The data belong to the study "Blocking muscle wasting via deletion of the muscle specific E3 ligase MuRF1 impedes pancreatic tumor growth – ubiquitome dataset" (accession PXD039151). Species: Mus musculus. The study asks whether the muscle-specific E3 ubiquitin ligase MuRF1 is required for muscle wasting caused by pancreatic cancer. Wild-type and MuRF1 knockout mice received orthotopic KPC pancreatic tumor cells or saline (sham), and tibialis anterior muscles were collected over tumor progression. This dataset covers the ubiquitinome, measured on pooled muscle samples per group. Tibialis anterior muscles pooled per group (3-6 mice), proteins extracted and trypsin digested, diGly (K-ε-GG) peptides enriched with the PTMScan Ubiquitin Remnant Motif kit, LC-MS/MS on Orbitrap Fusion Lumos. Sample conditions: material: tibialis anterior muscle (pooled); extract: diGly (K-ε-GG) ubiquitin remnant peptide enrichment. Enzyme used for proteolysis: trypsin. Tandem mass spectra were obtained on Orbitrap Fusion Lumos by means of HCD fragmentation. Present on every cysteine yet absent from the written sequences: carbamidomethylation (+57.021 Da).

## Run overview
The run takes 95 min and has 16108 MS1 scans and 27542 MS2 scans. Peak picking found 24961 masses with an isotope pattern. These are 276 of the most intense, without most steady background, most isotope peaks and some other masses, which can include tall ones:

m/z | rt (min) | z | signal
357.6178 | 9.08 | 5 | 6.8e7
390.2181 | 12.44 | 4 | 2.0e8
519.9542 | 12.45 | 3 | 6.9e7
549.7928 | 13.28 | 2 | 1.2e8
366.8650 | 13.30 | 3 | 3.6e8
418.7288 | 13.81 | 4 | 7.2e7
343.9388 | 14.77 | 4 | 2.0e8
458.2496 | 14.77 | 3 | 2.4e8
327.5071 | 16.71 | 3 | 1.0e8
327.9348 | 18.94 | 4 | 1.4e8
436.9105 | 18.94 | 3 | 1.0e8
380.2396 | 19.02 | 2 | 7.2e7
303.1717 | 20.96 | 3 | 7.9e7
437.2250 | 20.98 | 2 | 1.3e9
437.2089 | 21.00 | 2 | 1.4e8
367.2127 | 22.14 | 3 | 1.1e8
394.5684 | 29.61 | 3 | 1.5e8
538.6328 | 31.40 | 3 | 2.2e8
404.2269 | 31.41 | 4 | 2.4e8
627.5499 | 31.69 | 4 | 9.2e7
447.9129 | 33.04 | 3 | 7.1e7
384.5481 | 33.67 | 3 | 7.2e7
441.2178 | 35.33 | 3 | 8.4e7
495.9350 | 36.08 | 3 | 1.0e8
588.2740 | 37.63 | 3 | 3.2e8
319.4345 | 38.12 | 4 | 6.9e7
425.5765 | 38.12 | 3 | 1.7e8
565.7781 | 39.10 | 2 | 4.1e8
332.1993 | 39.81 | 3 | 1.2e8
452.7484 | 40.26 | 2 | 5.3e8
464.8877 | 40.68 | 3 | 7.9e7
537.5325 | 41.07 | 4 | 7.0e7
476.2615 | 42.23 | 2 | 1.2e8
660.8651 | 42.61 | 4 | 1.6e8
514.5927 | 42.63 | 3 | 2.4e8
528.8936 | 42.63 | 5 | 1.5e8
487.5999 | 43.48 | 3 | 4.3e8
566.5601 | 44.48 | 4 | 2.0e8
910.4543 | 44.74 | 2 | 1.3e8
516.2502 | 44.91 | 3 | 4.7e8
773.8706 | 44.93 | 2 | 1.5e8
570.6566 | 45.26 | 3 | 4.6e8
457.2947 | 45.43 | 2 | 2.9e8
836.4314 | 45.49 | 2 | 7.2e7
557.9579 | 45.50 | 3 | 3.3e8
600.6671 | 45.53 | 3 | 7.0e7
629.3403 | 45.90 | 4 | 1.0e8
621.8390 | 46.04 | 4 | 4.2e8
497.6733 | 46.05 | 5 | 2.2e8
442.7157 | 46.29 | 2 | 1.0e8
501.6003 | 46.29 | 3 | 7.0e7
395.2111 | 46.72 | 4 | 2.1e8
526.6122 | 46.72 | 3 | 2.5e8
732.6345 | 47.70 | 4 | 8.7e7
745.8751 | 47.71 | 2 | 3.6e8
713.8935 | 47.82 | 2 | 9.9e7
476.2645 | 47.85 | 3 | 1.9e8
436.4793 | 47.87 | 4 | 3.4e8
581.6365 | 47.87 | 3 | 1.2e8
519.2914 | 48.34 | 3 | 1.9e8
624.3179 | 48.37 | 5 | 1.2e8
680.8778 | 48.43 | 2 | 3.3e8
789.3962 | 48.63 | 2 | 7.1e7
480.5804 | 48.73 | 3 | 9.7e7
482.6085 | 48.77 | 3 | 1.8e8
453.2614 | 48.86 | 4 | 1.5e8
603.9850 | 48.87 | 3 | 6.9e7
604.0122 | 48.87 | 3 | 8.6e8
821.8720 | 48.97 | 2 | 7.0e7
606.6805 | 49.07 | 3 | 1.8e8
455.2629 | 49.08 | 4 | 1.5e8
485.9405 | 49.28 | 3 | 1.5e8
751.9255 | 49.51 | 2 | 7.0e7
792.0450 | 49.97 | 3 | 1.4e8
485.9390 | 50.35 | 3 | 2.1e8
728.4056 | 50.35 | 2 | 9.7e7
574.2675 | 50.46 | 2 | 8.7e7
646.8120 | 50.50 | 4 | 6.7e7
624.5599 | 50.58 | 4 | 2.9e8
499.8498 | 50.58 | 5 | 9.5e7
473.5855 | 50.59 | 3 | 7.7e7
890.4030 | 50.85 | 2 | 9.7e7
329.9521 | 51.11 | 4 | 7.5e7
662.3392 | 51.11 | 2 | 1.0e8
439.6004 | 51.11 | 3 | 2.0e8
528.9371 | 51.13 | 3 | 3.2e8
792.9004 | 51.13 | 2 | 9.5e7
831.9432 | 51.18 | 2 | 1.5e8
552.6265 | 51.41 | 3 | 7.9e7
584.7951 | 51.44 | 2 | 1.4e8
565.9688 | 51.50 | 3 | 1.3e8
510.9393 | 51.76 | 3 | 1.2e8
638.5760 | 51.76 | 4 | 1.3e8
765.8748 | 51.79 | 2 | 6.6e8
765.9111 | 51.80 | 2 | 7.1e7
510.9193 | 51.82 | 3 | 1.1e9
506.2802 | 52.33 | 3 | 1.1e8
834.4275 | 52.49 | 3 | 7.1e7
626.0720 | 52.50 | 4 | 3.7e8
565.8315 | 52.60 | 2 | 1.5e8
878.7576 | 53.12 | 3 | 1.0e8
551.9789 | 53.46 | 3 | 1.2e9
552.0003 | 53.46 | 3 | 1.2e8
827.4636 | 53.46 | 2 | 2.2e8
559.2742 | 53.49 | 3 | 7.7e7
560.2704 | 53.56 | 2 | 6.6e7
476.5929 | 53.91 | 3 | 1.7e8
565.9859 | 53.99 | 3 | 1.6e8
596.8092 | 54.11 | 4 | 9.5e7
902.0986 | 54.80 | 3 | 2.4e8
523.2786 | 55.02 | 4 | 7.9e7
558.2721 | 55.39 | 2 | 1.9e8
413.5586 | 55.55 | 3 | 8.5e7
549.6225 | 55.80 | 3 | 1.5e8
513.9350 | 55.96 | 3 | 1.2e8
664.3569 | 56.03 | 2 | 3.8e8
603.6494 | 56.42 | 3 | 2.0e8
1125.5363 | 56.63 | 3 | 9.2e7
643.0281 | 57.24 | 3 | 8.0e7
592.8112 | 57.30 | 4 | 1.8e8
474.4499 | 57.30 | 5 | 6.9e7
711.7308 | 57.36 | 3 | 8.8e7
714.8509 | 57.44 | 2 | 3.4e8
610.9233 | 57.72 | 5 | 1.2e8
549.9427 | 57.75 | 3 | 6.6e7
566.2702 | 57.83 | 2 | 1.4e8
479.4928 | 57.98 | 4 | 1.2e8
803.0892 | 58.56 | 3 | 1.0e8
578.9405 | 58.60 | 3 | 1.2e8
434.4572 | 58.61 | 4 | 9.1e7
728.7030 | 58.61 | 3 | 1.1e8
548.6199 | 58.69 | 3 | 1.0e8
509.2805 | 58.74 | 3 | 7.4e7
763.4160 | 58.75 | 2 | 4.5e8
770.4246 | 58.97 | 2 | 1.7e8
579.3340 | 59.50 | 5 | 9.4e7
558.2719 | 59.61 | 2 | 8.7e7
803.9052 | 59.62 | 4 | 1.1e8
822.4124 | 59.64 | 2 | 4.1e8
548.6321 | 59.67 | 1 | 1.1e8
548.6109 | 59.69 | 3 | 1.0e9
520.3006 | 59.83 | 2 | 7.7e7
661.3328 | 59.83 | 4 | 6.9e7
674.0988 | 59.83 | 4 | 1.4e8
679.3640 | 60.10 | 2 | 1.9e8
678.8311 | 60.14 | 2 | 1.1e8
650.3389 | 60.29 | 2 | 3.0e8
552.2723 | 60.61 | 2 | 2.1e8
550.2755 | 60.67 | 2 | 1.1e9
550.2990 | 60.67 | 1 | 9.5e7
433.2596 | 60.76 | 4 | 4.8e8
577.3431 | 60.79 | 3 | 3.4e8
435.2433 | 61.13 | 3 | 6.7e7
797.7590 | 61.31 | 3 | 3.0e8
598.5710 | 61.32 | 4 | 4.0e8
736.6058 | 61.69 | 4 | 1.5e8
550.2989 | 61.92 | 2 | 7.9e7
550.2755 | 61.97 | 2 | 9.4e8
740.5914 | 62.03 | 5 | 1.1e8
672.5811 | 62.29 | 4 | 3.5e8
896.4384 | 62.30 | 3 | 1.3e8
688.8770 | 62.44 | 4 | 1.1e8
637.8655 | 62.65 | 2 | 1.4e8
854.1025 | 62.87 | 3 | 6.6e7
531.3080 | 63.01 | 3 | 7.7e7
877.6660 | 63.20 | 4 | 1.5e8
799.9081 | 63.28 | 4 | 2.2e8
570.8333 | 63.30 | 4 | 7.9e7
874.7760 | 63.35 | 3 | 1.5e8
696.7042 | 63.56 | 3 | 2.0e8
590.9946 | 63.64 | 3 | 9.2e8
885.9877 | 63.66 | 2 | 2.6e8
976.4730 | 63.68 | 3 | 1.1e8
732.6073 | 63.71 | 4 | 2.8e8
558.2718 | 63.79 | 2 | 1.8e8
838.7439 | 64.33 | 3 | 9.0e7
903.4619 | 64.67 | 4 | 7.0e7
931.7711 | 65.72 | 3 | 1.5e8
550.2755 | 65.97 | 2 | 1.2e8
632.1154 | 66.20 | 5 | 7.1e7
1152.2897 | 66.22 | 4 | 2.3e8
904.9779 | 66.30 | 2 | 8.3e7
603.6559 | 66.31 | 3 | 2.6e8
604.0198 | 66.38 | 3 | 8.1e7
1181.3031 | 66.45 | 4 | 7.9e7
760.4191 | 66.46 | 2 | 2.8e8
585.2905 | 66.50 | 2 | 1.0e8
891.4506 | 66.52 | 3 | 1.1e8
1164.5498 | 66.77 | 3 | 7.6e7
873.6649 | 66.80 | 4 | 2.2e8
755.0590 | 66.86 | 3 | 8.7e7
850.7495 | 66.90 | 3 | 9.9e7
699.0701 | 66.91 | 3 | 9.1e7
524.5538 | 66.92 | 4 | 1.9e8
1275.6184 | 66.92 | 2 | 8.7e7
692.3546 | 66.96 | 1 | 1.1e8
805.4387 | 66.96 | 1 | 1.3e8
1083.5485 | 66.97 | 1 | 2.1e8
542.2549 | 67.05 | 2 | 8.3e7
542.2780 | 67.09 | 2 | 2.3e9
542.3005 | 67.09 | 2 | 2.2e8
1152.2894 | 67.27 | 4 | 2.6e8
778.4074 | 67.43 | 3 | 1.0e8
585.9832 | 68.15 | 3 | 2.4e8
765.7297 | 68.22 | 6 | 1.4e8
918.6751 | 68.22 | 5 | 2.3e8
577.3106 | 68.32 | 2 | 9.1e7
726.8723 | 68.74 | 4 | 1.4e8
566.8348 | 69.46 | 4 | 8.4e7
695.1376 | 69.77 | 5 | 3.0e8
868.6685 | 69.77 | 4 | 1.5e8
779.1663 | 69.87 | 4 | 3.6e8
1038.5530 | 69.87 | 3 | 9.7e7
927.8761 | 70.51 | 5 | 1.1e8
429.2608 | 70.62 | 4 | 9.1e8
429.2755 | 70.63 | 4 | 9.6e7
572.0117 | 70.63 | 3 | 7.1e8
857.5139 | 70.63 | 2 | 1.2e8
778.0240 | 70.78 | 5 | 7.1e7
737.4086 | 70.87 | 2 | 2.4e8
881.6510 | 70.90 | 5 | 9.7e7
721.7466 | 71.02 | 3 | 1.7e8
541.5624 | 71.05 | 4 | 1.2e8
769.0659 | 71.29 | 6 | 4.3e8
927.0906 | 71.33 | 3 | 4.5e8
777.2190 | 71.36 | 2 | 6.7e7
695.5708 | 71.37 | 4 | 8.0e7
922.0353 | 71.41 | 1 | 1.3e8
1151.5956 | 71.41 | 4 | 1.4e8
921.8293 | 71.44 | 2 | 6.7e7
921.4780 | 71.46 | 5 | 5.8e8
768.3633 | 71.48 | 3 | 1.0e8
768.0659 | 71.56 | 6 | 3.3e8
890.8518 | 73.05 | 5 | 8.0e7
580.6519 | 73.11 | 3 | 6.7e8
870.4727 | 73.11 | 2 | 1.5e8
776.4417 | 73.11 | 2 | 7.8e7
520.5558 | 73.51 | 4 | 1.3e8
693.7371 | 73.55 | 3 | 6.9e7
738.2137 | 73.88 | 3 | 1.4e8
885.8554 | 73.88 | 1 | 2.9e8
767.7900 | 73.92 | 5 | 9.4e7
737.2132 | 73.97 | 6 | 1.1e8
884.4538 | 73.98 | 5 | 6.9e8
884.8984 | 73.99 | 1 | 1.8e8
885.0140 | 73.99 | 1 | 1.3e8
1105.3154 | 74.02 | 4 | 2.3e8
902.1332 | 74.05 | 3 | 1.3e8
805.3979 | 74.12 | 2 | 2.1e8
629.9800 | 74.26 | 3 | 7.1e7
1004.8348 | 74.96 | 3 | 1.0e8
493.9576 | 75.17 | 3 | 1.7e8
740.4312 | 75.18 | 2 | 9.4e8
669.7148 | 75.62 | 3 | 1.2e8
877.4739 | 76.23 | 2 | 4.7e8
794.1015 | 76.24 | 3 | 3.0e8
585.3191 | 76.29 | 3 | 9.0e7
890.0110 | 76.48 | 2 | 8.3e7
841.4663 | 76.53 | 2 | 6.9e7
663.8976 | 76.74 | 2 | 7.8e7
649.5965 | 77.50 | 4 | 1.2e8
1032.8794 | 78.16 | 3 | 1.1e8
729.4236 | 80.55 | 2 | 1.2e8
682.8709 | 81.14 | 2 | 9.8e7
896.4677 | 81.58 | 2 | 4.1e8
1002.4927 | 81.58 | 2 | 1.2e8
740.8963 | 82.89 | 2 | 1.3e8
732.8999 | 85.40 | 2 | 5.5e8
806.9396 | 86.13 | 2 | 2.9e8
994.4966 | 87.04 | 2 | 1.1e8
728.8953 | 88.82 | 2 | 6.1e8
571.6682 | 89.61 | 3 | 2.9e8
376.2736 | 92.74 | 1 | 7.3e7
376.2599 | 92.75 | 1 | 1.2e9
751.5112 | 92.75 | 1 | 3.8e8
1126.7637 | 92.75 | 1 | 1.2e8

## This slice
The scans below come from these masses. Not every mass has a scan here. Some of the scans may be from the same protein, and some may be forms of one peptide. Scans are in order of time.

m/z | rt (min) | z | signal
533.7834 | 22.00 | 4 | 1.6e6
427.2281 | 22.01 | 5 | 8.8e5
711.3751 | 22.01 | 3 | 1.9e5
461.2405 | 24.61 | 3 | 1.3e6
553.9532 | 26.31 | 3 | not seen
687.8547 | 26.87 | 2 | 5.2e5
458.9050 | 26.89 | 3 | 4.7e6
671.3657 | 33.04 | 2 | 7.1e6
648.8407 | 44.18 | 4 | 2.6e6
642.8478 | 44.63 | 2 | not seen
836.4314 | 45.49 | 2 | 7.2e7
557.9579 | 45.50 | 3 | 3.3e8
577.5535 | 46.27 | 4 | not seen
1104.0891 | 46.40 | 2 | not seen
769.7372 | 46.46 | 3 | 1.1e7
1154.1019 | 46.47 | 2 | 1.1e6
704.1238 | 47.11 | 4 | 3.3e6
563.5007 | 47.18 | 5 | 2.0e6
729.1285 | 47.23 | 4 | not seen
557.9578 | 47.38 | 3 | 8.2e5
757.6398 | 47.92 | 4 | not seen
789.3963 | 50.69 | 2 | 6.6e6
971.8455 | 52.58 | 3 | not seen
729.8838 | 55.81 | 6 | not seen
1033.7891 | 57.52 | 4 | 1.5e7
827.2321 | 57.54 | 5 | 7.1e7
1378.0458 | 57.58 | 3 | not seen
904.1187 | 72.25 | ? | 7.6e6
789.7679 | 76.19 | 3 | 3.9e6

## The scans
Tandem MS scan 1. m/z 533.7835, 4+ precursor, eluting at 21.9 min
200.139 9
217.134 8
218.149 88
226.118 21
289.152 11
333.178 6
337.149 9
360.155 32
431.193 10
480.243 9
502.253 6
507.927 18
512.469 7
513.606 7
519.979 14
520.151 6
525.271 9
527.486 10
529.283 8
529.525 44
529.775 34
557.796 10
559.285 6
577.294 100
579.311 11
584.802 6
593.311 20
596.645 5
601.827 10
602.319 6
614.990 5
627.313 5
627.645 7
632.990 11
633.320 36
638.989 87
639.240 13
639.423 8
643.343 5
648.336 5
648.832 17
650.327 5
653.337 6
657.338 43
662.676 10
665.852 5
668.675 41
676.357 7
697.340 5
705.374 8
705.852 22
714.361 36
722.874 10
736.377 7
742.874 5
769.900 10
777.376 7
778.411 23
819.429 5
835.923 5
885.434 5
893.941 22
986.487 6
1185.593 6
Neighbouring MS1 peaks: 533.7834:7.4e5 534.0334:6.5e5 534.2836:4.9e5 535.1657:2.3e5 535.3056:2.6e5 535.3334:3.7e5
Sequences that fit:
- K[GG]SEKERIEAQNKPFDAK - probable
- KSEK[GG]ERIEAQNKPFDAK - outside chance
Peak annotations (first sequence): 577.294 [y5]; 218.149 [y2]; 638.989 [b15 3+]; 529.525 [precursor-NH3 4+]; 657.338 [b10 2+]; 714.361 [b11 2+]; 529.775 [precursor-NH3 4+ isotope]; 360.155 [int(PFD)]; 778.411 [b12 2+]; 705.852 [b11-NH3 2+]; 593.311 [b9 2+]; 648.832 [b10-NH3 2+]; 289.152 [y5 2+]; 662.676 [b16 3+]; 431.193 [int(PFDA)]; 769.900 [b12-NH3 2+]; 557.796 [b8 2+]; 480.243 [y4]; 200.139 [y2-H2O]; 529.283 [precursor-H2O 4+]; 584.802 [b9-NH3 2+]; 333.178 [y3]; 559.285 [y5-H2O]; 648.336 [b10-H2O 2+]; 819.429 [y7]

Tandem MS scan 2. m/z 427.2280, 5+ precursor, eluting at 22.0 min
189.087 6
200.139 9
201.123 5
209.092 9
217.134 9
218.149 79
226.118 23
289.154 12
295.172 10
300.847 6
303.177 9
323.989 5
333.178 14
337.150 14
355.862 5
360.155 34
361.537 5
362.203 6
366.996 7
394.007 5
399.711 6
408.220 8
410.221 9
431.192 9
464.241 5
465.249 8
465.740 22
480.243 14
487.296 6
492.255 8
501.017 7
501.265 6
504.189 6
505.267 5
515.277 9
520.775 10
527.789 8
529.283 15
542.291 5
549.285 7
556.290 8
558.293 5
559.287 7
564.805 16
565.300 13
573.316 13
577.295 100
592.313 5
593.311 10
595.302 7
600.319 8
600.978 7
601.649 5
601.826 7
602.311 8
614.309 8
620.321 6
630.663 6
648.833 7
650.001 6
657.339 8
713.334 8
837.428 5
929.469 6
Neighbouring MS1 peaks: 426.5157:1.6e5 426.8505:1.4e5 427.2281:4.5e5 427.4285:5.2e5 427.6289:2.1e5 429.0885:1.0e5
Sequences that fit:
- KSEKERIEAQNK[GG]PFDAK - uncertain
- K[GG]SEKERIEAQNKPFDAK - outside chance
- KSEK[GG]ERIEAQNKPFDAK - outside chance
Peak annotations (first sequence): 577.295 [y5]; 218.149 [y2]; 360.155 [int(PFD)]; 333.178 [y3]; 480.243 [y4]; 289.154 [y5 2+]; 431.192 [int(PFDA)]; 410.221 [y6 2+]; 200.139 [y2-H2O]; 657.339 [b11 2+]; 602.311 [b5]; 600.319 [b10 2+]; 492.255 [b8-NH3 2+]; 559.287 [y5-H2O]; 648.833 [b11-NH3 2+]; 201.123 [y2-NH3]

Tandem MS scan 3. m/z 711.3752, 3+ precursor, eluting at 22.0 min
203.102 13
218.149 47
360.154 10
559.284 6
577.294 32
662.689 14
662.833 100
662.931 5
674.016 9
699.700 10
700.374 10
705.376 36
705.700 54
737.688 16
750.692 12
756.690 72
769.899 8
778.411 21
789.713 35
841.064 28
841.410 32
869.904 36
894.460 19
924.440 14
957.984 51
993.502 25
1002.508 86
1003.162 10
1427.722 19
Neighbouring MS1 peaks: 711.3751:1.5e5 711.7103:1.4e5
Same neutral mass as scan 1, in a different charge state and at about the same time. A modification may sit on another residue here, which would move the fragments between the two sites. The peaks in common include scan 1's b12 2+, y2 and y5.
Sequences that fit:
- KSEK[GG]ERIEAQNKPFDAK - uncertain
- KSEKERIEAQNK[GG]PFDAK - outside chance
Peak annotations (first sequence): 1002.508 [y16 2+]; 705.700 [precursor-NH3 3+]; 957.984 [b15 2+]; 218.149 [y2]; 705.376 [precursor-H2O 3+]; 577.294 [y5]; 993.502 [b16 2+]; 778.411 [b12 2+]; 1427.722 [b11]; 360.154 [int(PFD)]; 700.374 [y12-NH3 2+]; 769.899 [b12-NH3 2+]; 559.284 [y5-H2O]

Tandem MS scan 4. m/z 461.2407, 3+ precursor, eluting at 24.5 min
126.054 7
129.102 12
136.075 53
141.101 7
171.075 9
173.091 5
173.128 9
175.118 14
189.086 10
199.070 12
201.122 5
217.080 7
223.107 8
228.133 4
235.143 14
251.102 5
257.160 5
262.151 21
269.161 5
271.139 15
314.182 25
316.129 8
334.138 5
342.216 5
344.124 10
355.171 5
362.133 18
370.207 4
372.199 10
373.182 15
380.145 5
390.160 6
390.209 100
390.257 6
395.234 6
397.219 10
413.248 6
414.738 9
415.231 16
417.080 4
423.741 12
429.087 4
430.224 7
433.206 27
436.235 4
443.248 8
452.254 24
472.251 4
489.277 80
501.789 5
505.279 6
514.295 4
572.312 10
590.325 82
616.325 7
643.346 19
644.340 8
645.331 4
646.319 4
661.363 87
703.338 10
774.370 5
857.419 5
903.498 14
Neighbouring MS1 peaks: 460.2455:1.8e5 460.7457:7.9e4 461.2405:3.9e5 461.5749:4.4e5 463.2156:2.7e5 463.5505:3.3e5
Sequences that fit:
- ESYVK[GG]ATVQSR - secure
Peak annotations: 390.209 [y3]; 661.363 [y6]; 590.325 [y5]; 489.277 [y4]; 136.075 [imm. Y]; 314.182 [int(K[GG]A)]; 452.254 [y7 2+]; 262.151 [y2]; 643.346 [y6-H2O]; 362.133 [b3-H2O]; 415.231 [int(K[GG]AT)]; 373.182 [y3-NH3]; 175.118 [y1]; 903.498 [y7]; 199.070 [b2-H2O]; 703.338 [b5-H2O]; 189.086 [a2]; 372.199 [y3-H2O]; 572.312 [y5-H2O]; 397.219 [int(K[GG]AT-H2O)]; 173.128 [int(TV-CO)]; 644.340 [y6-NH3]; 443.248 [y7-H2O 2+]; 223.107 [int(SY-CO)]; 217.080 [b2]; 413.248 [int(VK[GG]A)]; 505.279 [int(YVK[GG])]; 380.145 [b3]; 501.789 [y8 2+]; 201.122 [int(TV)]; 342.216 [int(VK[GG])]; 251.102 [int(SY)]; 774.370 [b6-H2O]; 173.091 [int(AT)]; 514.295 [int(VK[GG]AT)]; 228.133 [int(VQ)]; 472.251 [y4-NH3]

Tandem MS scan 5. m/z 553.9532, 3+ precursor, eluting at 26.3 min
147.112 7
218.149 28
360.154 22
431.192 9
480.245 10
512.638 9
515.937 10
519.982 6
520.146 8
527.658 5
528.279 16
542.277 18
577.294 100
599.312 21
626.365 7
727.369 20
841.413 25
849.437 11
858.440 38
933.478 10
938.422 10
Relative to scan 1, the neutral mass is about 472.27 Da lighter. Recurring here: scan 1's y2, y4 and y5. Moved by the same mass, divided by the ion's charge: scan 1's b12 2+ to 542.277 (b8 2+ here).
Sequences that fit:
- ERIEAQNK[GG]PFDAK - secure
Peak annotations: 577.294 [y5]; 218.149 [y2]; 841.413 [b7]; 360.154 [int(PFD)]; 599.312 [b5]; 727.369 [b6]; 542.277 [b8 2+]; 528.279 [b4]; 480.245 [y4]; 933.478 [y7]; 431.192 [int(PFDA)]; 147.112 [y1]

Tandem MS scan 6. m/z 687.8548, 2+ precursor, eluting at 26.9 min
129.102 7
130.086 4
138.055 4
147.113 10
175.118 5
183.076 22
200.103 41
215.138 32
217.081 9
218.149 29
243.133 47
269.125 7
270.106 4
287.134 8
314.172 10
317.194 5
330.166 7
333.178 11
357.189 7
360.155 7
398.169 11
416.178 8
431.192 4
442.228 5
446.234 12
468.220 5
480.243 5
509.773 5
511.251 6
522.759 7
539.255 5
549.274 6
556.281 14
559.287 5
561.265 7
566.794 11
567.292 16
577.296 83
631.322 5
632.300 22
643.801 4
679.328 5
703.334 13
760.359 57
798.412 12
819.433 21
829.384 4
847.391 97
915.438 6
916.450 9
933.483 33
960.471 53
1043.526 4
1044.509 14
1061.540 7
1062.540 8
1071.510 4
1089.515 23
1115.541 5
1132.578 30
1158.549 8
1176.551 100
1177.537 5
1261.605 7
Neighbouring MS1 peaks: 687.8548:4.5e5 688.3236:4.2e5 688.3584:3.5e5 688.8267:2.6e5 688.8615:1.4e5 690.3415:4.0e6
Relative to scan 5, this peptide measures about 285.14 Da lighter. Shared peaks include scan 5's y1, y2, y4, y5 and y7. Moved by the same mass: that scan's b4 to 243.133 (b2 here), b5 to 314.172 (b3 here), b6 to 442.228 (b4 here), b7 to 556.281 (b5 here).
Sequences that fit:
- IEAQNK[GG]PFDAK - secure
Peak annotations: 577.296 [y5]; 243.133 [b2]; 200.103 [int(AQ)]; 933.483 [y7]; 215.138 [a2]; 1132.578 [y9]; 218.149 [y2]; 819.433 [y6]; 556.281 [b5]; 1044.509 [y8-NH3]; 798.412 [b6]; 566.794 [y9 2+]; 333.178 [y3]; 147.113 [y1]; 314.172 [b3]; 916.450 [y7-NH3]; 1062.540 [y8 isotope]; 360.155 [int(PFD)]; 1061.540 [y8]; 129.102 [y1-H2O]; 357.189 [int(NK[GG])]; 522.759 [y8-NH3 2+]; 1261.605 [y10]; 480.243 [y4]; 631.322 [y10 2+]; 559.287 [y5-H2O]; 1115.541 [y9-NH3]; 539.255 [b5-NH3]; 679.328 [precursor-NH3 2+]; 442.228 [b4]; 431.192 [int(PFDA)]; 1043.526 [y8-H2O]; 130.086 [y1-NH3]

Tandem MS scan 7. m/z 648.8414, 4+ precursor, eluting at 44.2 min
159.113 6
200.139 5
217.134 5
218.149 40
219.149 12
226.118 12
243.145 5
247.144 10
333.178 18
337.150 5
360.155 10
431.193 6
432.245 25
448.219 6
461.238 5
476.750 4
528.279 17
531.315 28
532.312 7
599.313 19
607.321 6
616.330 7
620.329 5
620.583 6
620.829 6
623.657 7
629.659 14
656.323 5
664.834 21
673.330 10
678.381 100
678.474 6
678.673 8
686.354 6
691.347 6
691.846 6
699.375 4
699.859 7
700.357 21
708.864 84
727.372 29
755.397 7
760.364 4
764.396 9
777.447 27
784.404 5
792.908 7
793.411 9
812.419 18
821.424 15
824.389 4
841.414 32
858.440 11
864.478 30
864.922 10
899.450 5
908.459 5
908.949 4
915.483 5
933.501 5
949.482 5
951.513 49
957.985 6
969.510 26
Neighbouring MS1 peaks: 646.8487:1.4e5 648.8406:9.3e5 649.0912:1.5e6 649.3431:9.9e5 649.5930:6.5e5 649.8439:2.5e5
Against scan 5, the neutral mass is about 932.50 Da heavier. Recurring here: scan 5's b4, b5, b6, b7 and y2.
Sequences that fit:
- ERIEAQNKPFDAK[GG]SSVFVVDAK - secure
Peak annotations: 678.381 [y6]; 951.513 [y9]; 218.149 [y2]; 841.414 [b7]; 864.478 [y8]; 727.372 [b6]; 531.315 [y5]; 777.447 [y7]; 969.510 [b8]; 432.245 [y4]; 700.357 [b12 2+]; 664.834 [b11 2+]; 599.313 [b5]; 812.419 [y14 2+]; 333.178 [y3]; 528.279 [b4]; 821.424 [b13 2+]; 219.149 [int(VF-CO)]; 673.330 [int(PFDAK[GG])]; 360.155 [int(PFD)]; 247.144 [int(VF)]; 864.922 [b14 2+]; 755.397 [y13-NH3 2+]; 957.985 [b16 2+]; 431.193 [int(PFDA)]; 607.321 [b10 2+]; 691.846 [b12-NH3 2+]; 691.347 [b12-H2O 2+]; 461.238 [int(FVVD)]; 933.501 [y16 2+]; 908.459 [b15 2+]; 899.450 [b15-H2O 2+]; 243.145 [int(NK)]; 656.323 [b11-NH3 2+]; 200.139 [y2-H2O]; 949.482 [b16-NH3 2+]; 760.364 [int(PFDAK[GG]S)]; 824.389 [b7-NH3]; 476.750 [b8-NH3 2+]; 699.375 [a6]

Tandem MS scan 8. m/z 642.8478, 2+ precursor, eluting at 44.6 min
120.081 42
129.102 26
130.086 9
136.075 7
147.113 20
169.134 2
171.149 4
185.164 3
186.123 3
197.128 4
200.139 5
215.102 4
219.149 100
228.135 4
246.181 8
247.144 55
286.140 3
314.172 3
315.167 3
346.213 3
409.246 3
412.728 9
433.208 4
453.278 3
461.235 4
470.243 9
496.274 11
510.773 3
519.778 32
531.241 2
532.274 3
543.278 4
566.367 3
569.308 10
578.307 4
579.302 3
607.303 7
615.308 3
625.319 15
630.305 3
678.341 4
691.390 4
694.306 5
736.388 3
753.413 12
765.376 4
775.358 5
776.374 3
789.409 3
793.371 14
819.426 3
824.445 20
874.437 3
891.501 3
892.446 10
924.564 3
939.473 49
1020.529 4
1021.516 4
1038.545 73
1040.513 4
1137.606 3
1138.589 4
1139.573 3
Sequences that fit:
- FVVDAKESYVK - secure
Peak annotations: 219.149 [a2]; 1038.545 [y9]; 247.144 [b2]; 939.473 [y8]; 120.081 [imm. F]; 519.778 [y9 2+]; 129.102 [y1-H2O]; 824.445 [y7]; 147.113 [y1]; 625.319 [y5]; 753.413 [y6]; 496.274 [y4]; 569.308 [y10 2+]; 130.086 [y1-NH3]; 412.728 [y7 2+]; 470.243 [y8 2+]; 246.181 [y2]; 607.303 [y5-H2O]; 136.075 [imm. Y]; 200.139 [int(AK)]; 461.235 [b4]; 1138.589 [b10]; 1020.529 [y9-H2O]; 215.102 [int(VD)]; 1021.516 [b9-H2O]; 510.773 [y9-H2O 2+]; 736.388 [y6-NH3]; 1137.606 [y10]; 409.246 [y3]; 286.140 [int(VDA)]; 789.409 [b7]; 314.172 [int(VVD)]; 532.274 [b5]; 346.213 [b3]; 315.167 [int(DAK)]

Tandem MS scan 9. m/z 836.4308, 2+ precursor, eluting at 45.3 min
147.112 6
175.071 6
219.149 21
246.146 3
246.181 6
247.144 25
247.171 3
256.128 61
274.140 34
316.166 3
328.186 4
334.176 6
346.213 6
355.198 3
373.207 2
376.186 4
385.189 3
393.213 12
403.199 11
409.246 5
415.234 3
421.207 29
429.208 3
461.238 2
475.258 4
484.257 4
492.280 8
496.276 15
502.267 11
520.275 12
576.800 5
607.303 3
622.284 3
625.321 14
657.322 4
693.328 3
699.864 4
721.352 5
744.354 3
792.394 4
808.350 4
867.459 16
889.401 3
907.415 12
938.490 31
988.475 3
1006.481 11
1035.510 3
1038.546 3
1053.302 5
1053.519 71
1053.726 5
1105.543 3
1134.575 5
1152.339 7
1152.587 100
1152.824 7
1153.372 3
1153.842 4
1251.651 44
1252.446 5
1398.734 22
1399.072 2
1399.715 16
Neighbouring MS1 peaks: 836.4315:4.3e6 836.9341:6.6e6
Relative to scan 8, this peptide measures about 387.17 Da heavier. Recurring here: that scan's y1, y2, y3, y4 and y5.
Sequences that fit:
- SSVFVVDAK[GG]ESYVK - secure
Peak annotations: 1152.587 [y9]; 1053.519 [y8]; 256.128 [b3-H2O]; 1251.651 [y10]; 274.140 [b3]; 938.490 [y7]; 421.207 [b4]; 247.144 [int(VF)]; 1398.734 [y11]; 219.149 [int(VF-CO)]; 867.459 [y6]; 496.276 [y4]; 625.321 [y5]; 520.275 [b5]; 393.213 [a4]; 403.199 [b4-H2O]; 502.267 [b5-H2O]; 492.280 [a5]; 346.213 [int(VFV)]; 175.071 [b2]; 246.181 [y2]; 147.112 [y1]; 334.176 [int(SVF)]; 576.800 [y9 2+]; 1134.575 [y9-H2O]; 409.246 [y3]; 699.864 [y11 2+]; 622.284 [int(K[GG]ESY)]; 1035.510 [y8-H2O]; 316.166 [int(SVF-H2O)]; 429.208 [int(DAK[GG])]; 607.303 [y5-H2O]; 246.146 [a3]; 461.238 [y7-NH3 2+]

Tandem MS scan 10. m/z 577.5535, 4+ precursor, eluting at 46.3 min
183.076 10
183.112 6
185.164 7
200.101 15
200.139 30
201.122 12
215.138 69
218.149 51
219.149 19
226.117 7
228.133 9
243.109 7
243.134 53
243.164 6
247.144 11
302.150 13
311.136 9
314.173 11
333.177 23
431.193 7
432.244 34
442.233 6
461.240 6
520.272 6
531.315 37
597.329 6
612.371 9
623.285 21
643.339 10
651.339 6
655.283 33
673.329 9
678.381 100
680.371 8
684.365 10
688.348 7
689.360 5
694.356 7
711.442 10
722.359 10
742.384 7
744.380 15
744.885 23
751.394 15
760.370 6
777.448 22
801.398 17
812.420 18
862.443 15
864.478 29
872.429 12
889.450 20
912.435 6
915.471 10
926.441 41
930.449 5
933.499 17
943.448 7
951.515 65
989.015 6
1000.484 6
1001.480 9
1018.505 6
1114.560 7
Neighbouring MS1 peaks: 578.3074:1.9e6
Relative to scan 7, this peptide measures about 285.15 Da lighter. Shared peaks include scan 7's y4, y5, y6, y7, y8, y9, y14 2+ and y16 2+. Moved by the same mass, divided by the ion's charge: scan 7's b4 to 243.134 (b2 here), b8 to 684.365 (b6 here), b14 2+ to 722.359 (b12 2+ here).
Sequences that fit:
- IEAQNKPFDAK[GG]SSVFVVDAK - secure
Peak annotations: 678.381 [y6]; 215.138 [a2]; 951.515 [y9]; 243.134 [b2]; 218.149 [y2]; 531.315 [y5]; 432.244 [y4]; 200.139 [y2-H2O]; 864.478 [y8]; 333.177 [y3]; 777.448 [y7]; 219.149 [int(VF-CO)]; 812.420 [y14 2+]; 933.499 [y16 2+]; 200.101 [int(AQ)]; 201.122 [y2-NH3]; 247.144 [int(VF)]; 314.173 [b3]; 684.365 [b6]; 722.359 [b12 2+]; 673.329 [int(PFDAK[GG])]; 243.109 [int(QN)]; 1114.560 [b10]; 431.193 [int(PFDA)]; 461.240 [int(FVVD)]; 597.329 [y10 2+]; 989.015 [y17-NH3 2+]; 442.233 [b4]

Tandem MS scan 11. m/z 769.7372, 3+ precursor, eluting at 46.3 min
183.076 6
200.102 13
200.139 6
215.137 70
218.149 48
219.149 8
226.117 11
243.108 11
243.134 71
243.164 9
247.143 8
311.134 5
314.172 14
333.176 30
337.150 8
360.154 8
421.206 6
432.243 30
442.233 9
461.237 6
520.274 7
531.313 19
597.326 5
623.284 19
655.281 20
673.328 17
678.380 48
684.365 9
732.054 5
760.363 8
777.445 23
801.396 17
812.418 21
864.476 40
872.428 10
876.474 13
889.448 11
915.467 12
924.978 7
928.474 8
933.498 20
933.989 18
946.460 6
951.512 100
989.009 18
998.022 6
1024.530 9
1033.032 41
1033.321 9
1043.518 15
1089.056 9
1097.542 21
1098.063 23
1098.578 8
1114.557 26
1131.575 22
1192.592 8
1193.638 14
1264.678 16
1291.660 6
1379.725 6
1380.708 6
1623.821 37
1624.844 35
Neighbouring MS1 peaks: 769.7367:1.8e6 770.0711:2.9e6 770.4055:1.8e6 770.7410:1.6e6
The same neutral mass as scan 10, in a different charge state and at about the same time. Recurring here: scan 10's y5, y6, y7, y8, y9, y10 2+, y14 2+ and y16 2+.
Sequences that fit:
- IEAQNKPFDAK[GG]SSVFVVDAK - secure
Peak annotations: 951.512 [y9]; 243.134 [b2]; 215.137 [a2]; 678.380 [y6]; 218.149 [y2]; 1033.032 [y18 2+]; 864.476 [y8]; 1623.821 [y14]; 333.176 [y3]; 432.243 [y4]; 1114.557 [b10]; 777.445 [y7]; 812.418 [y14 2+]; 1097.542 [y19 2+]; 933.498 [y16 2+]; 531.313 [y5]; 989.009 [y17-NH3 2+]; 673.328 [int(PFDAK[GG])]; 1264.678 [y11]; 1043.518 [b9]; 314.172 [b3]; 1193.638 [y10]; 876.474 [y15 2+]; 200.102 [int(AQ)]; 243.108 [int(QN)]; 442.233 [b4]; 1089.056 [y19-NH3 2+]; 1024.530 [y18-NH3 2+]; 684.365 [b6]; 247.143 [int(VF)]; 928.474 [b8]; 760.363 [int(PFDAK[GG]S)]; 219.149 [int(VF-CO)]; 360.154 [int(PFD)]; 924.978 [y16-NH3 2+]; 1379.725 [y12]; 421.206 [int(SSVF)]; 200.139 [y2-H2O]; 461.237 [int(FVVD)]; 597.326 [y10 2+]

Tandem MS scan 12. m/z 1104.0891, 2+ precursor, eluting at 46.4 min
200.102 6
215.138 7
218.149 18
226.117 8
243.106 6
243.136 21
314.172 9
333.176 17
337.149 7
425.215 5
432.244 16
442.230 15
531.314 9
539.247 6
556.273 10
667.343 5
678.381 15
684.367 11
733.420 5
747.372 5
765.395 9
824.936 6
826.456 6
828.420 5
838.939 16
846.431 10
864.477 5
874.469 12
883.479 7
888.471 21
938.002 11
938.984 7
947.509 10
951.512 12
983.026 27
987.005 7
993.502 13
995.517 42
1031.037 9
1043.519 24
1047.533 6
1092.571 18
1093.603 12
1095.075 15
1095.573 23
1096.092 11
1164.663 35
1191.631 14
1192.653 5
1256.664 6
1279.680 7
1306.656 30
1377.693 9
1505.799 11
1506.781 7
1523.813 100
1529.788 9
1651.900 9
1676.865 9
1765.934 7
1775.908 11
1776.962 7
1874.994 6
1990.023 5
Against scan 10, this peptide measures about 100.02 Da lighter. Shared peaks include that scan's b6, y2, y3, y4, y5, y6, y8 and y9. Moved by the same mass, divided by the ion's charge: that scan's y16 2+ to 883.479.
Sequences that fit:
- IEAQNKPFDAK[Methyl]SSVFVVDAK - probable
Peak annotations: 1523.813 [y14]; 995.517 [b18 2+]; 1164.663 [y11]; 983.026 [y18 2+]; 1043.519 [b9]; 1095.573 [precursor-NH3 2+]; 243.136 [b2]; 888.471 [b16 2+]; 218.149 [y2]; 333.176 [y3]; 838.939 [b15 2+]; 432.244 [y4]; 678.381 [y6]; 1095.075 [precursor-H2O 2+]; 442.230 [b4]; 874.469 [y16-H2O 2+]; 951.512 [y9]; 684.367 [b6]; 1505.799 [y14-H2O]; 1775.908 [b16]; 938.002 [b17 2+]; 947.509 [y17 2+]; 556.273 [b5]; 1676.865 [b15]; 314.172 [b3]; 531.314 [y5]; 1651.900 [y15]; 765.395 [b14 2+]; 1529.788 [b14]; 1031.037 [b19 2+]; 883.479 [y16 2+]; 938.984 [y17-NH3 2+]; 987.005 [b18-NH3 2+]; 1279.680 [y12]; 1765.934 [y16]; 215.138 [a2]; 1506.781 [y14-NH3]; 200.102 [int(AQ)]; 1874.994 [b17]; 826.456 [y15 2+]; 1256.664 [b11]; 1047.533 [y19 2+]; 539.247 [b5-NH3]; 667.343 [b6-NH3]; 1990.023 [b18]; 864.477 [y8]

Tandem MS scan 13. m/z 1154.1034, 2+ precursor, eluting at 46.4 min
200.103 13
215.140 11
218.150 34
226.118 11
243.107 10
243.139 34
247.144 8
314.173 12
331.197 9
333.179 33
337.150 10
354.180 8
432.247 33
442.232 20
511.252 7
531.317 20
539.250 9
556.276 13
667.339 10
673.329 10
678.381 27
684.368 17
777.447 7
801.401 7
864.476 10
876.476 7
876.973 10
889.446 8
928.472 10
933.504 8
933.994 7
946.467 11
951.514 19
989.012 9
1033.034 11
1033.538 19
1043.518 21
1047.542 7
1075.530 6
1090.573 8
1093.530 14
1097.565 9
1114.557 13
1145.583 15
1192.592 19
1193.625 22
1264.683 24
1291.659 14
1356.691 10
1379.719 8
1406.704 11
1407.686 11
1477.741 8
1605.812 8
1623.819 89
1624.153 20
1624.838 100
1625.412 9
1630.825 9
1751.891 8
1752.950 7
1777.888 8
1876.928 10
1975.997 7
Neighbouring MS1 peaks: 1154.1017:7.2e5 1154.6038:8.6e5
The same neutral mass as scan 11, at another charge and at about the same time. Recurring here: that scan's y9, y11, y12, y14, y15 2+, y16 2+, y18 2+ and y19 2+.
Sequences that fit:
- IEAQNKPFDAK[GG]SSVFVVDAK - secure
Peak annotations: 1623.819 [y14]; 218.150 [y2]; 333.179 [y3]; 432.247 [y4]; 678.381 [y6]; 1264.683 [y11]; 1043.518 [b9]; 442.232 [b4]; 531.317 [y5]; 951.514 [y9]; 1033.538 [y18 2+ isotope]; 684.368 [b6]; 1145.583 [precursor-NH3 2+]; 556.276 [b5]; 200.103 [int(AQ)]; 1114.557 [b10]; 314.173 [b3]; 1033.034 [y18 2+]; 215.140 [a2]; 667.339 [b6-NH3]; 876.973 [y15 2+ isotope]; 864.476 [y8]; 928.472 [b8]; 673.329 [int(PFDAK[GG])]; 1356.691 [b11]; 989.012 [y17-NH3 2+]; 1097.565 [y19 2+]; 539.250 [b5-NH3]; 1605.812 [y14-H2O]; 1379.719 [y12]; 247.144 [int(VF)]; 933.504 [y16 2+]; 876.476 [y15 2+]; 1975.997 [y17-H2O]; 777.447 [y7]

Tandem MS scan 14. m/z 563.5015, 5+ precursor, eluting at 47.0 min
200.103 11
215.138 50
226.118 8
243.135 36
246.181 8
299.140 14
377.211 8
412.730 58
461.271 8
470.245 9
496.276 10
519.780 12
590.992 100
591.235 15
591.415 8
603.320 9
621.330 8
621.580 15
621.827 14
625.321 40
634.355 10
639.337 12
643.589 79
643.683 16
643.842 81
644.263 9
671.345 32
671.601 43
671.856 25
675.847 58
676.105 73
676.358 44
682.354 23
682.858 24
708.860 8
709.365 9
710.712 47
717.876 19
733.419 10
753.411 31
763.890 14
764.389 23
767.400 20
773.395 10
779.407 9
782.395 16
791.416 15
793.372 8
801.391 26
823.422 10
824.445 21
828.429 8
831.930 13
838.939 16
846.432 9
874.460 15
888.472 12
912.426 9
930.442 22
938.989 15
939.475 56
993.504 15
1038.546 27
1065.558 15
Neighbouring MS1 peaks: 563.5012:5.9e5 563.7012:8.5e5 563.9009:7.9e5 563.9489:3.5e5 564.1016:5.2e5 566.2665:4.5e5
Sequences that fit: unknown

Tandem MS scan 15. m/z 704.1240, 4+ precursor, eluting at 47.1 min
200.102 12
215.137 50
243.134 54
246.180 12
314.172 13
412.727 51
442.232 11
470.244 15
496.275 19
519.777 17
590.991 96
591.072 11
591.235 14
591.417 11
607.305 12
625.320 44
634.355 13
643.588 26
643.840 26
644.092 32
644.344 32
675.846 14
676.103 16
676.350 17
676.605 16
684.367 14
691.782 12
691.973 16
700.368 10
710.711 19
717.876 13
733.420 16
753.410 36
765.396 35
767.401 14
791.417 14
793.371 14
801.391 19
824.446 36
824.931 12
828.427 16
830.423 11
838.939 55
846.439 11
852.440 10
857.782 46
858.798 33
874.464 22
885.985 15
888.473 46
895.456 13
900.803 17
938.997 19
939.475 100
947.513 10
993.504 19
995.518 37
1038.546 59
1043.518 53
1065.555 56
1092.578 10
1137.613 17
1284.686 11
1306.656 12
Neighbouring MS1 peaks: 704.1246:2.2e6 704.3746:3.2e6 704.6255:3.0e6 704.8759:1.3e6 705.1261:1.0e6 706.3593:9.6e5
Compared with scan 12, this peptide measures about 606.30 Da heavier. The peaks in common include that scan's b3, b4, b6, b9, b14 2+, b15 2+, b16 2+ and b18 2+. Moved by the same mass: that scan's y2 to 824.446 (y7 here), y3 to 939.475 (y8 here), y4 to 1038.546 (y9 here), y5 to 1137.613 (y10 here), y6 to 1284.686 (y11 here).
Sequences that fit:
- IEAQNKPFDAK[Methyl]SSVFVVDAKESYVK - favoured
Peak annotations: 939.475 [y8]; 590.991 [y16 3+]; 1038.546 [y9]; 1065.555 [y19 2+]; 838.939 [b15 2+]; 243.134 [b2]; 1043.518 [b9]; 412.727 [y7 2+]; 215.137 [a2]; 857.782 [y23 3+]; 888.473 [b16 2+]; 625.320 [y5]; 995.518 [b18 2+]; 824.446 [y7]; 753.410 [y6]; 765.396 [b14 2+]; 644.344 [y23 4+ 3rd isotope]; 644.092 [y23 4+ 2nd isotope]; 643.840 [y23 4+ isotope]; 643.588 [y23 4+]; 710.711 [y19 3+]; 496.275 [y4]; 900.803 [y24 3+]; 519.777 [y9 2+]; 1137.613 [y10]; 885.985 [y16 2+]; 470.244 [y8 2+]; 684.367 [b6]; 791.417 [y21 3+]; 314.172 [b3]; 246.180 [y2]; 607.305 [y5-H2O]; 200.102 [int(AQ)]; 442.232 [b4]; 830.423 [b15-NH3 2+]; 1284.686 [y11]

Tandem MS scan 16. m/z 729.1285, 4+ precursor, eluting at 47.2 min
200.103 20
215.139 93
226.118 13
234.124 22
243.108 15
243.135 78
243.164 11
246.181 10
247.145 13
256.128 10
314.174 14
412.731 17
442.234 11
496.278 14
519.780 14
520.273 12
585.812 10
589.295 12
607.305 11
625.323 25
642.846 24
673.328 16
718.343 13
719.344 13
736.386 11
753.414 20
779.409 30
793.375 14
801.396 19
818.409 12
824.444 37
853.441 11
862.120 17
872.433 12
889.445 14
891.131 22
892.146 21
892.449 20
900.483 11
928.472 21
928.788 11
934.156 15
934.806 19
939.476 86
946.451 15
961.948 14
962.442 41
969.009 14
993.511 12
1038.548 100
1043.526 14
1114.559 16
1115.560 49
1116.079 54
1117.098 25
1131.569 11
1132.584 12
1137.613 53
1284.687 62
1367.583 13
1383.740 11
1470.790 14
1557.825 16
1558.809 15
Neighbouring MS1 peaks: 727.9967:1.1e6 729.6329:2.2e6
Compared with scan 13, this peptide measures about 606.29 Da heavier. The peaks in common include scan 13's b3, b4, b8, b9 and b10. Shifted by that mass: that scan's y2 to 824.444 (y7 here), y3 to 939.476 (y8 here), y4 to 1038.548 (y9 here), y5 to 1137.613 (y10 here), y6 to 1284.687 (y11 here).
Sequences that fit:
- IEAQNKPFDAK[GG]SSVFVVDAKESYVK - secure
Peak annotations: 1038.548 [y9]; 215.139 [a2]; 939.476 [y8]; 243.135 [b2]; 1284.687 [y11]; 1137.613 [y10]; 1115.560 [y19 2+]; 824.444 [y7]; 779.409 [y14 2+]; 625.323 [y5]; 642.846 [y11 2+]; 891.131 [y23 3+]; 928.472 [b8]; 753.414 [y6]; 200.103 [int(AQ)]; 412.731 [y7 2+]; 1114.559 [b10]; 1557.825 [y14]; 673.328 [int(PFDAK[GG])]; 243.108 [int(QN)]; 934.156 [y24 3+]; 519.780 [y9 2+]; 1043.526 [b9]; 496.278 [y4]; 1470.790 [y13]; 314.174 [b3]; 247.145 [int(VF)]; 993.511 [y17 2+]; 900.483 [y15 2+]; 607.305 [y5-H2O]; 1383.740 [y12]; 442.234 [b4]; 736.386 [y6-NH3]; 246.181 [y2]

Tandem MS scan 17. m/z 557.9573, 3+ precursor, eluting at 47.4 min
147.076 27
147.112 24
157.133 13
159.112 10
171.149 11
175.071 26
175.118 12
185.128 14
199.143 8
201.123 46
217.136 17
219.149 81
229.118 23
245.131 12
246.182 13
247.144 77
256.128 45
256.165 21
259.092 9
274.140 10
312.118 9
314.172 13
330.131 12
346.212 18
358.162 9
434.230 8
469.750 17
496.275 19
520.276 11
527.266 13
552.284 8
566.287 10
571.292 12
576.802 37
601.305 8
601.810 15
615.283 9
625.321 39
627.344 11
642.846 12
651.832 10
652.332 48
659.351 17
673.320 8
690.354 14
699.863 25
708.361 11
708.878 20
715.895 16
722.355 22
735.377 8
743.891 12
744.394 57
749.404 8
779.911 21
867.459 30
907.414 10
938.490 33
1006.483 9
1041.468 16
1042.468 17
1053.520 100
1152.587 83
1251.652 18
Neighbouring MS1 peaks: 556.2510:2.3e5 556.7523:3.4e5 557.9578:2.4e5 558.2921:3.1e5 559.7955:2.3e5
Same neutral mass as scan 9, at another charge, but 2 min later. The peaks in common include scan 9's y5, y6, y7, y8, y9, y9 2+, y10 and y11 2+.
Sequences that fit:
- SSVFVVDAK[GG]ESYVK - secure
Peak annotations: 1053.520 [y8]; 1152.587 [y9]; 219.149 [int(VF-CO)]; 247.144 [int(VF)]; 256.128 [b3-H2O]; 625.321 [y5]; 576.802 [y9 2+]; 938.490 [y7]; 867.459 [y6]; 147.076 [a2]; 175.071 [b2]; 699.863 [y11 2+]; 147.112 [y1]; 496.275 [y4]; 1251.652 [y10]; 346.212 [int(VFV)]; 469.750 [y7 2+]; 246.182 [y2]; 314.172 [int(VVD)]; 527.266 [y8 2+]; 171.149 [int(VV-CO)]; 520.276 [b5]; 274.140 [b3]; 749.404 [y12 2+]; 199.143 [int(VV)]; 552.284 [precursor-NH3 3+]; 434.230 [y6 2+]

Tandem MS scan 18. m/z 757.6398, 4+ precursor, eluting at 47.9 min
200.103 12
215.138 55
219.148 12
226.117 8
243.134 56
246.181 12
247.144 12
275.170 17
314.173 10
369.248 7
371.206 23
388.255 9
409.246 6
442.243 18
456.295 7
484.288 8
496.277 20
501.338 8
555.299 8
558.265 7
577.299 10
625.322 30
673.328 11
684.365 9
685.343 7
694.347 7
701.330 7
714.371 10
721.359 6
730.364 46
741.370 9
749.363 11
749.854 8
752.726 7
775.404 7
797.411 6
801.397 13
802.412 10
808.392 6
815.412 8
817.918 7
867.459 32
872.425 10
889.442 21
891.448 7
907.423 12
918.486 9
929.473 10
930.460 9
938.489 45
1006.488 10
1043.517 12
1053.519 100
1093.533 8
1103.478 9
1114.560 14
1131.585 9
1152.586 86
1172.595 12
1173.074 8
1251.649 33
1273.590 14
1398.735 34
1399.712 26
Compared with scan 16, the neutral mass is about 114.05 Da heavier. Shared peaks include that scan's b2, b3, b9, b10, y2, y4 and y5. Shifted by that mass: scan 16's y6 to 867.459, y7 to 938.489, y8 to 1053.519, y9 to 1152.586, y10 to 1251.649.
Sequences that fit:
- IEAQNKPFDAK[GG]SSVFVVDAK[GG]ESYVK - probable
Peak annotations: 1053.519 [y8]; 1152.586 [y9]; 243.134 [b2]; 215.138 [a2]; 938.489 [y7]; 1398.735 [y11]; 1251.649 [y10]; 867.459 [y6]; 625.322 [y5]; 371.206 [int(QNK)]; 496.277 [y4]; 442.243 [int(AQNK)]; 1114.560 [b10]; 247.144 [int(VF)]; 246.181 [y2]; 200.103 [int(AQ)]; 1172.595 [y19 2+]; 219.148 [int(VF-CO)]; 1043.517 [b9]; 673.328 [int(PFDAK[GG])]; 314.173 [b3]; 929.473 [b16-H2O 2+]; 684.365 [b6]; 815.412 [b14 2+]; 409.246 [y3]

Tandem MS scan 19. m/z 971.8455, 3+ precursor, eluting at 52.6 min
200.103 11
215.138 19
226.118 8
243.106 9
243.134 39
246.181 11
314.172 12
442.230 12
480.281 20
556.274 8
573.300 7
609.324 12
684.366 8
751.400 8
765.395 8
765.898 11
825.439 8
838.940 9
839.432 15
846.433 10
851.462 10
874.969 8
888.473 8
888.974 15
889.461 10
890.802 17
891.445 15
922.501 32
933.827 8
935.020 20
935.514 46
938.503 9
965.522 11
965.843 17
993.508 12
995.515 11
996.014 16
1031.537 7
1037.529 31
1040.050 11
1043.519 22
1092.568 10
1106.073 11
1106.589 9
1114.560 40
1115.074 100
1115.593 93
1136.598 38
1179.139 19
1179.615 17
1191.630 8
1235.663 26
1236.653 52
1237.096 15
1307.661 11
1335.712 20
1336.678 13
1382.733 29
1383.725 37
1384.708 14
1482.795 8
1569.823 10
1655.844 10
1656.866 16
The same neutral mass as scan 16, in a different charge state, but 5 min later. A modification may sit on another residue here, which would move the fragments between the two sites. The peaks in common include that scan's b2, b3, b4, b9, b10, y2 and y17 2+.
Sequences that fit:
- IEAQNKPFDAKSSVFVVDAK[GG]ESYVK - uncertain
- IEAQNKPFDAKSSVFVVDAKESYVK[GG] - outside chance
- IEAQNKPFDAK[GG]SSVFVVDAKESYVK - outside chance
Peak annotations (first sequence): 1115.593 [y19 2+]; 1236.653 [y21 2+]; 1114.560 [b10]; 243.134 [b2]; 1136.598 [b20-NH3 2+]; 922.501 [b17-NH3 2+]; 1043.519 [b9]; 215.138 [a2]; 1179.615 [y20 2+]; 965.843 [precursor-H2O 3+]; 442.230 [b4]; 314.172 [b3]; 993.508 [y17 2+]; 246.181 [y2]; 938.503 [y7]; 1106.589 [y19-H2O 2+]; 556.274 [b5]; 684.366 [b6]

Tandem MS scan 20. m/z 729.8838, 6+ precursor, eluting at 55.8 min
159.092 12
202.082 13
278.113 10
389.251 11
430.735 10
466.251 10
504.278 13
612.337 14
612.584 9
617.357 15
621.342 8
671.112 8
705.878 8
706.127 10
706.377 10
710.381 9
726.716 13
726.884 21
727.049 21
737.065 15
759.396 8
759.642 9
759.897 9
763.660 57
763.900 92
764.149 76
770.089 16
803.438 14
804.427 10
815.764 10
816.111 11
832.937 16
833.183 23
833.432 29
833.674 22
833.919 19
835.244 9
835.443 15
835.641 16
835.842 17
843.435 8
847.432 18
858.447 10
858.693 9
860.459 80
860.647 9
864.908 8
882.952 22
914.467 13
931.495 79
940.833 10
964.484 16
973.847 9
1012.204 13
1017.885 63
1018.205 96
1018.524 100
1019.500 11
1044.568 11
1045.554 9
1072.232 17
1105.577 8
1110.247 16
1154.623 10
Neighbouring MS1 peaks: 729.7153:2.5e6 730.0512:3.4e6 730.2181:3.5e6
Sequences that fit:
- SNNFQKPKPTKGKAEAHFSLVHYAGTVDYNIAGWLDKNK - probable
Peak annotations: 1018.524 [b28 3+]; 860.459 [y7]; 931.495 [y8]; 882.952 [y16 2+]; 727.049 [precursor-NH3 6+]; 726.884 [precursor-H2O 6+]; 847.432 [y15 2+]; 964.484 [y17 2+]; 617.357 [y5]; 803.438 [y6]; 914.467 [y8-NH3]; 202.082 [b2]; 504.278 [y4]; 159.092 [imm. W]; 1044.568 [y9]; 389.251 [y3]; 430.735 [y7 2+]; 466.251 [y8 2+]; 759.897 [y13-H2O 2+ isotope]; 759.396 [y13-H2O 2+]; 843.435 [y7-NH3]

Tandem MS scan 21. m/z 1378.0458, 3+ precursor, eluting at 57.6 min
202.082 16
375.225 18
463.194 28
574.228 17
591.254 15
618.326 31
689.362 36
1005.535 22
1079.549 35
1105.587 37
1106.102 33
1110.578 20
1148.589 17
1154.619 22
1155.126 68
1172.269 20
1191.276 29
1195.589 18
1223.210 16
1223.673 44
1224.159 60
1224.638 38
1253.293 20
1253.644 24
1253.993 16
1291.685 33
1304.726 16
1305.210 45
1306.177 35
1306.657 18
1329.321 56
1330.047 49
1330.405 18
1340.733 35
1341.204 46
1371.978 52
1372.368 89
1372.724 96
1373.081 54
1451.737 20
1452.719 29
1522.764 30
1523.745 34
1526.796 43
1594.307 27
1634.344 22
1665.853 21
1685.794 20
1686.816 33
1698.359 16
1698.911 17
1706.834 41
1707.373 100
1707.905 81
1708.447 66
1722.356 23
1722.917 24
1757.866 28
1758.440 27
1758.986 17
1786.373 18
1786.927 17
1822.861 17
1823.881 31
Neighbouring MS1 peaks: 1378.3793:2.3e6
Compared with scan 20, the neutral mass is about 242.14 Da lighter. Shared peaks include scan 20's b2. Moved by the same mass: that scan's y7 to 618.326 (y5 here), y8 to 689.362 (y6 here).
Sequences that fit:
- SNNFQKPKPTKGKAEAHFSLVHYAGTVDYNIAGWLDK - probable
Peak annotations: 1707.373 [y31 2+]; 1372.368 [precursor-NH3 3+]; 1224.159 [b22 2+]; 1341.204 [b24 2+]; 689.362 [y6]; 1079.549 [y9]; 1106.102 [b20 2+]; 618.326 [y5]; 1522.764 [y14]; 1757.866 [b32 2+]; 463.194 [b4]; 1253.644 [b11-NH3]; 1722.356 [b31 2+]; 1665.853 [b30 2+]; 1451.737 [y13]; 1685.794 [y15]; 375.225 [y3]; 1786.373 [b33 2+]; 1822.861 [y16]; 574.228 [b5-NH3]; 202.082 [b2]; 1698.359 [y31-H2O 2+]; 591.254 [b5]

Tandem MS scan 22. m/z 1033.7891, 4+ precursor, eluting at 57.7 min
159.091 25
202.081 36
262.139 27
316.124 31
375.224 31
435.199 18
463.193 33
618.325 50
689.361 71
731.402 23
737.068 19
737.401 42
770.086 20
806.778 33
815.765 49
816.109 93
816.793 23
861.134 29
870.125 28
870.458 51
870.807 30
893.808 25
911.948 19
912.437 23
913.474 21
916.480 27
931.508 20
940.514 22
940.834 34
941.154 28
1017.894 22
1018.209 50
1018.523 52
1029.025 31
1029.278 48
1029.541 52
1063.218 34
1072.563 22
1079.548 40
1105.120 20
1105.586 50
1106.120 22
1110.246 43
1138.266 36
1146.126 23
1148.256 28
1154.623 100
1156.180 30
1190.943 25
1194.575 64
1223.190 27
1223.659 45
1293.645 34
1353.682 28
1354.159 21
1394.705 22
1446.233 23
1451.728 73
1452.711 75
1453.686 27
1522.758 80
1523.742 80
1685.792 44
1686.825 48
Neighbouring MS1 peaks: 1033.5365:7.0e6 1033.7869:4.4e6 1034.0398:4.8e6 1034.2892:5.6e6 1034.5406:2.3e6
Same neutral mass as scan 21, at another charge and at about the same time. Recurring here: scan 21's b4, y3, y5, y6, y9, y13, y14 and y15.
Sequences that fit:
- SNNFQKPKPTKGKAEAHFSLVHYAGTVDYNIAGWLDK - probable
Peak annotations: 1522.758 [y14]; 1451.728 [y13]; 689.361 [y6]; 1194.575 [y10]; 1018.523 [b28 3+]; 618.325 [y5]; 1029.278 [precursor-H2O 4+]; 1685.792 [y15]; 1079.548 [y9]; 202.081 [b2]; 1293.645 [y11]; 463.193 [b4]; 375.224 [y3]; 316.124 [b3]; 262.139 [y2]; 916.480 [y8]; 159.091 [imm. W]; 1394.705 [y12]; 913.474 [b25 3+]; 911.948 [y16 2+]; 435.199 [a4]

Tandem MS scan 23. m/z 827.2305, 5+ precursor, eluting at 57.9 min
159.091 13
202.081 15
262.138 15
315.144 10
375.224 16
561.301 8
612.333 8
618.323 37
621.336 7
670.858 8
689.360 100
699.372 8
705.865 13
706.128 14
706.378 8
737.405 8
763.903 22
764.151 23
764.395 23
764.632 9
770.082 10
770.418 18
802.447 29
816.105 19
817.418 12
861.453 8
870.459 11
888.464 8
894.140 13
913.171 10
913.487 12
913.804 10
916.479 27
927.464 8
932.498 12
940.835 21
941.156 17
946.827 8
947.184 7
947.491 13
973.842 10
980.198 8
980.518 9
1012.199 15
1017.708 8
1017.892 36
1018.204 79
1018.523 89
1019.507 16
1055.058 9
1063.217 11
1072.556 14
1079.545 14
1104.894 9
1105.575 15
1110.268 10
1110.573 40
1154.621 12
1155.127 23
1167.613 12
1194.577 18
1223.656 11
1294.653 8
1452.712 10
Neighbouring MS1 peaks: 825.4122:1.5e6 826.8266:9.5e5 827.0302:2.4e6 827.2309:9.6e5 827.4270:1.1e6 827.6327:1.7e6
Same neutral mass as scan 21, at another charge and at about the same time. Shared peaks include scan 21's b2, y3, y5, y6 and y9.
Sequences that fit:
- SNNFQKPKPTKGKAEAHFSLVHYAGTVDYNIAGWLDK - probable
Peak annotations: 689.360 [y6]; 1018.523 [b28 3+]; 618.323 [y5]; 802.447 [y7]; 916.479 [y8]; 1194.577 [y10]; 375.224 [y3]; 202.081 [b2]; 262.138 [y2]; 1079.545 [y9]; 159.091 [imm. W]; 913.487 [b25 3+]; 932.498 [b17 2+]; 315.144 [int(AGW)]; 927.464 [b8-NH3]; 561.301 [y4]; 980.198 [b27 3+]

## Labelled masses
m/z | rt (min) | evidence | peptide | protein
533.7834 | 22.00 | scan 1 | K[GG]SEKERIEAQNKPFDAK (site uncertain) | Myh4 (or a close relative)
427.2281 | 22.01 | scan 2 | KSEKERIEAQNK[GG]PFDAK (site uncertain) | Myh4 (or a close relative)
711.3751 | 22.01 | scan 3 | KSEK[GG]ERIEAQNKPFDAK (site uncertain) | Myh4 (or a close relative)
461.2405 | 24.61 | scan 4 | ESYVK[GG]ATVQSR | Myh4
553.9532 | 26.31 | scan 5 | ERIEAQNK[GG]PFDAK | Myh4 (or a close relative)
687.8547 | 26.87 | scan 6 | IEAQNK[GG]PFDAK | Myh4 (or a close relative)
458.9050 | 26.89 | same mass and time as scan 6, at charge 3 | IEAQNK[GG]PFDAK | Myh4 (or a close relative)
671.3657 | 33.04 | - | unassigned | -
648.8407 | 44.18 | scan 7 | ERIEAQNKPFDAK[GG]SSVFVVDAK | Myh4 (or a close relative)
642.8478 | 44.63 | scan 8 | FVVDAKESYVK | Myh4
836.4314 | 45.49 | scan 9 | SSVFVVDAK[GG]ESYVK | Myh4
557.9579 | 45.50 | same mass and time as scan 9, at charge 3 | SSVFVVDAK[GG]ESYVK | Myh4
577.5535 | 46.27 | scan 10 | IEAQNKPFDAK[GG]SSVFVVDAK | Myh4 (or a close relative)
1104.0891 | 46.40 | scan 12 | IEAQNKPFDAK[Methyl]SSVFVVDAK | Myh4 (or a close relative)
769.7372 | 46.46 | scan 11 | IEAQNKPFDAK[GG]SSVFVVDAK | Myh4 (or a close relative)
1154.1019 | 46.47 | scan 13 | IEAQNKPFDAK[GG]SSVFVVDAK | Myh4 (or a close relative)
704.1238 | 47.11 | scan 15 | IEAQNKPFDAK[Methyl]SSVFVVDAKESYVK (uncertain) | Myh4, if the peptide is right
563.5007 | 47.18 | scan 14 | unassigned | -
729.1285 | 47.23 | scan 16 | IEAQNKPFDAK[GG]SSVFVVDAKESYVK | Myh4
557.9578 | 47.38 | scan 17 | SSVFVVDAK[GG]ESYVK | Myh4
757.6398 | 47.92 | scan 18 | IEAQNKPFDAK[GG]SSVFVVDAK[GG]ESYVK | Myh4
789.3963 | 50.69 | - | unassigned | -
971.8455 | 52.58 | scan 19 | IEAQNKPFDAKSSVFVVDAK[GG]ESYVK (site uncertain) | Myh4
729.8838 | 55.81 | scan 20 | SNNFQKPKPTKGKAEAHFSLVHYAGTVDYNIAGWLDKNK | a variant or close relative of Myh4
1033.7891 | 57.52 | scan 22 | SNNFQKPKPTKGKAEAHFSLVHYAGTVDYNIAGWLDK | a variant or close relative of Myh4
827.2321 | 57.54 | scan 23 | SNNFQKPKPTKGKAEAHFSLVHYAGTVDYNIAGWLDK | a variant or close relative of Myh4
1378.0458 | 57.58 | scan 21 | SNNFQKPKPTKGKAEAHFSLVHYAGTVDYNIAGWLDK | a variant or close relative of Myh4
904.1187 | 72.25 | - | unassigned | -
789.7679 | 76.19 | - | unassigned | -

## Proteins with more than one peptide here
- Scans 1, 2, 3, 4, 5, 6, 7, 8, 9, 10, 11, 12, 13, 16, 17, 18, 19, 20, 21, 22 and 23: 11 peptides of Myosin-4 (Myh4, Q5SX39) or of its close relatives. Scan 15 may belong here too.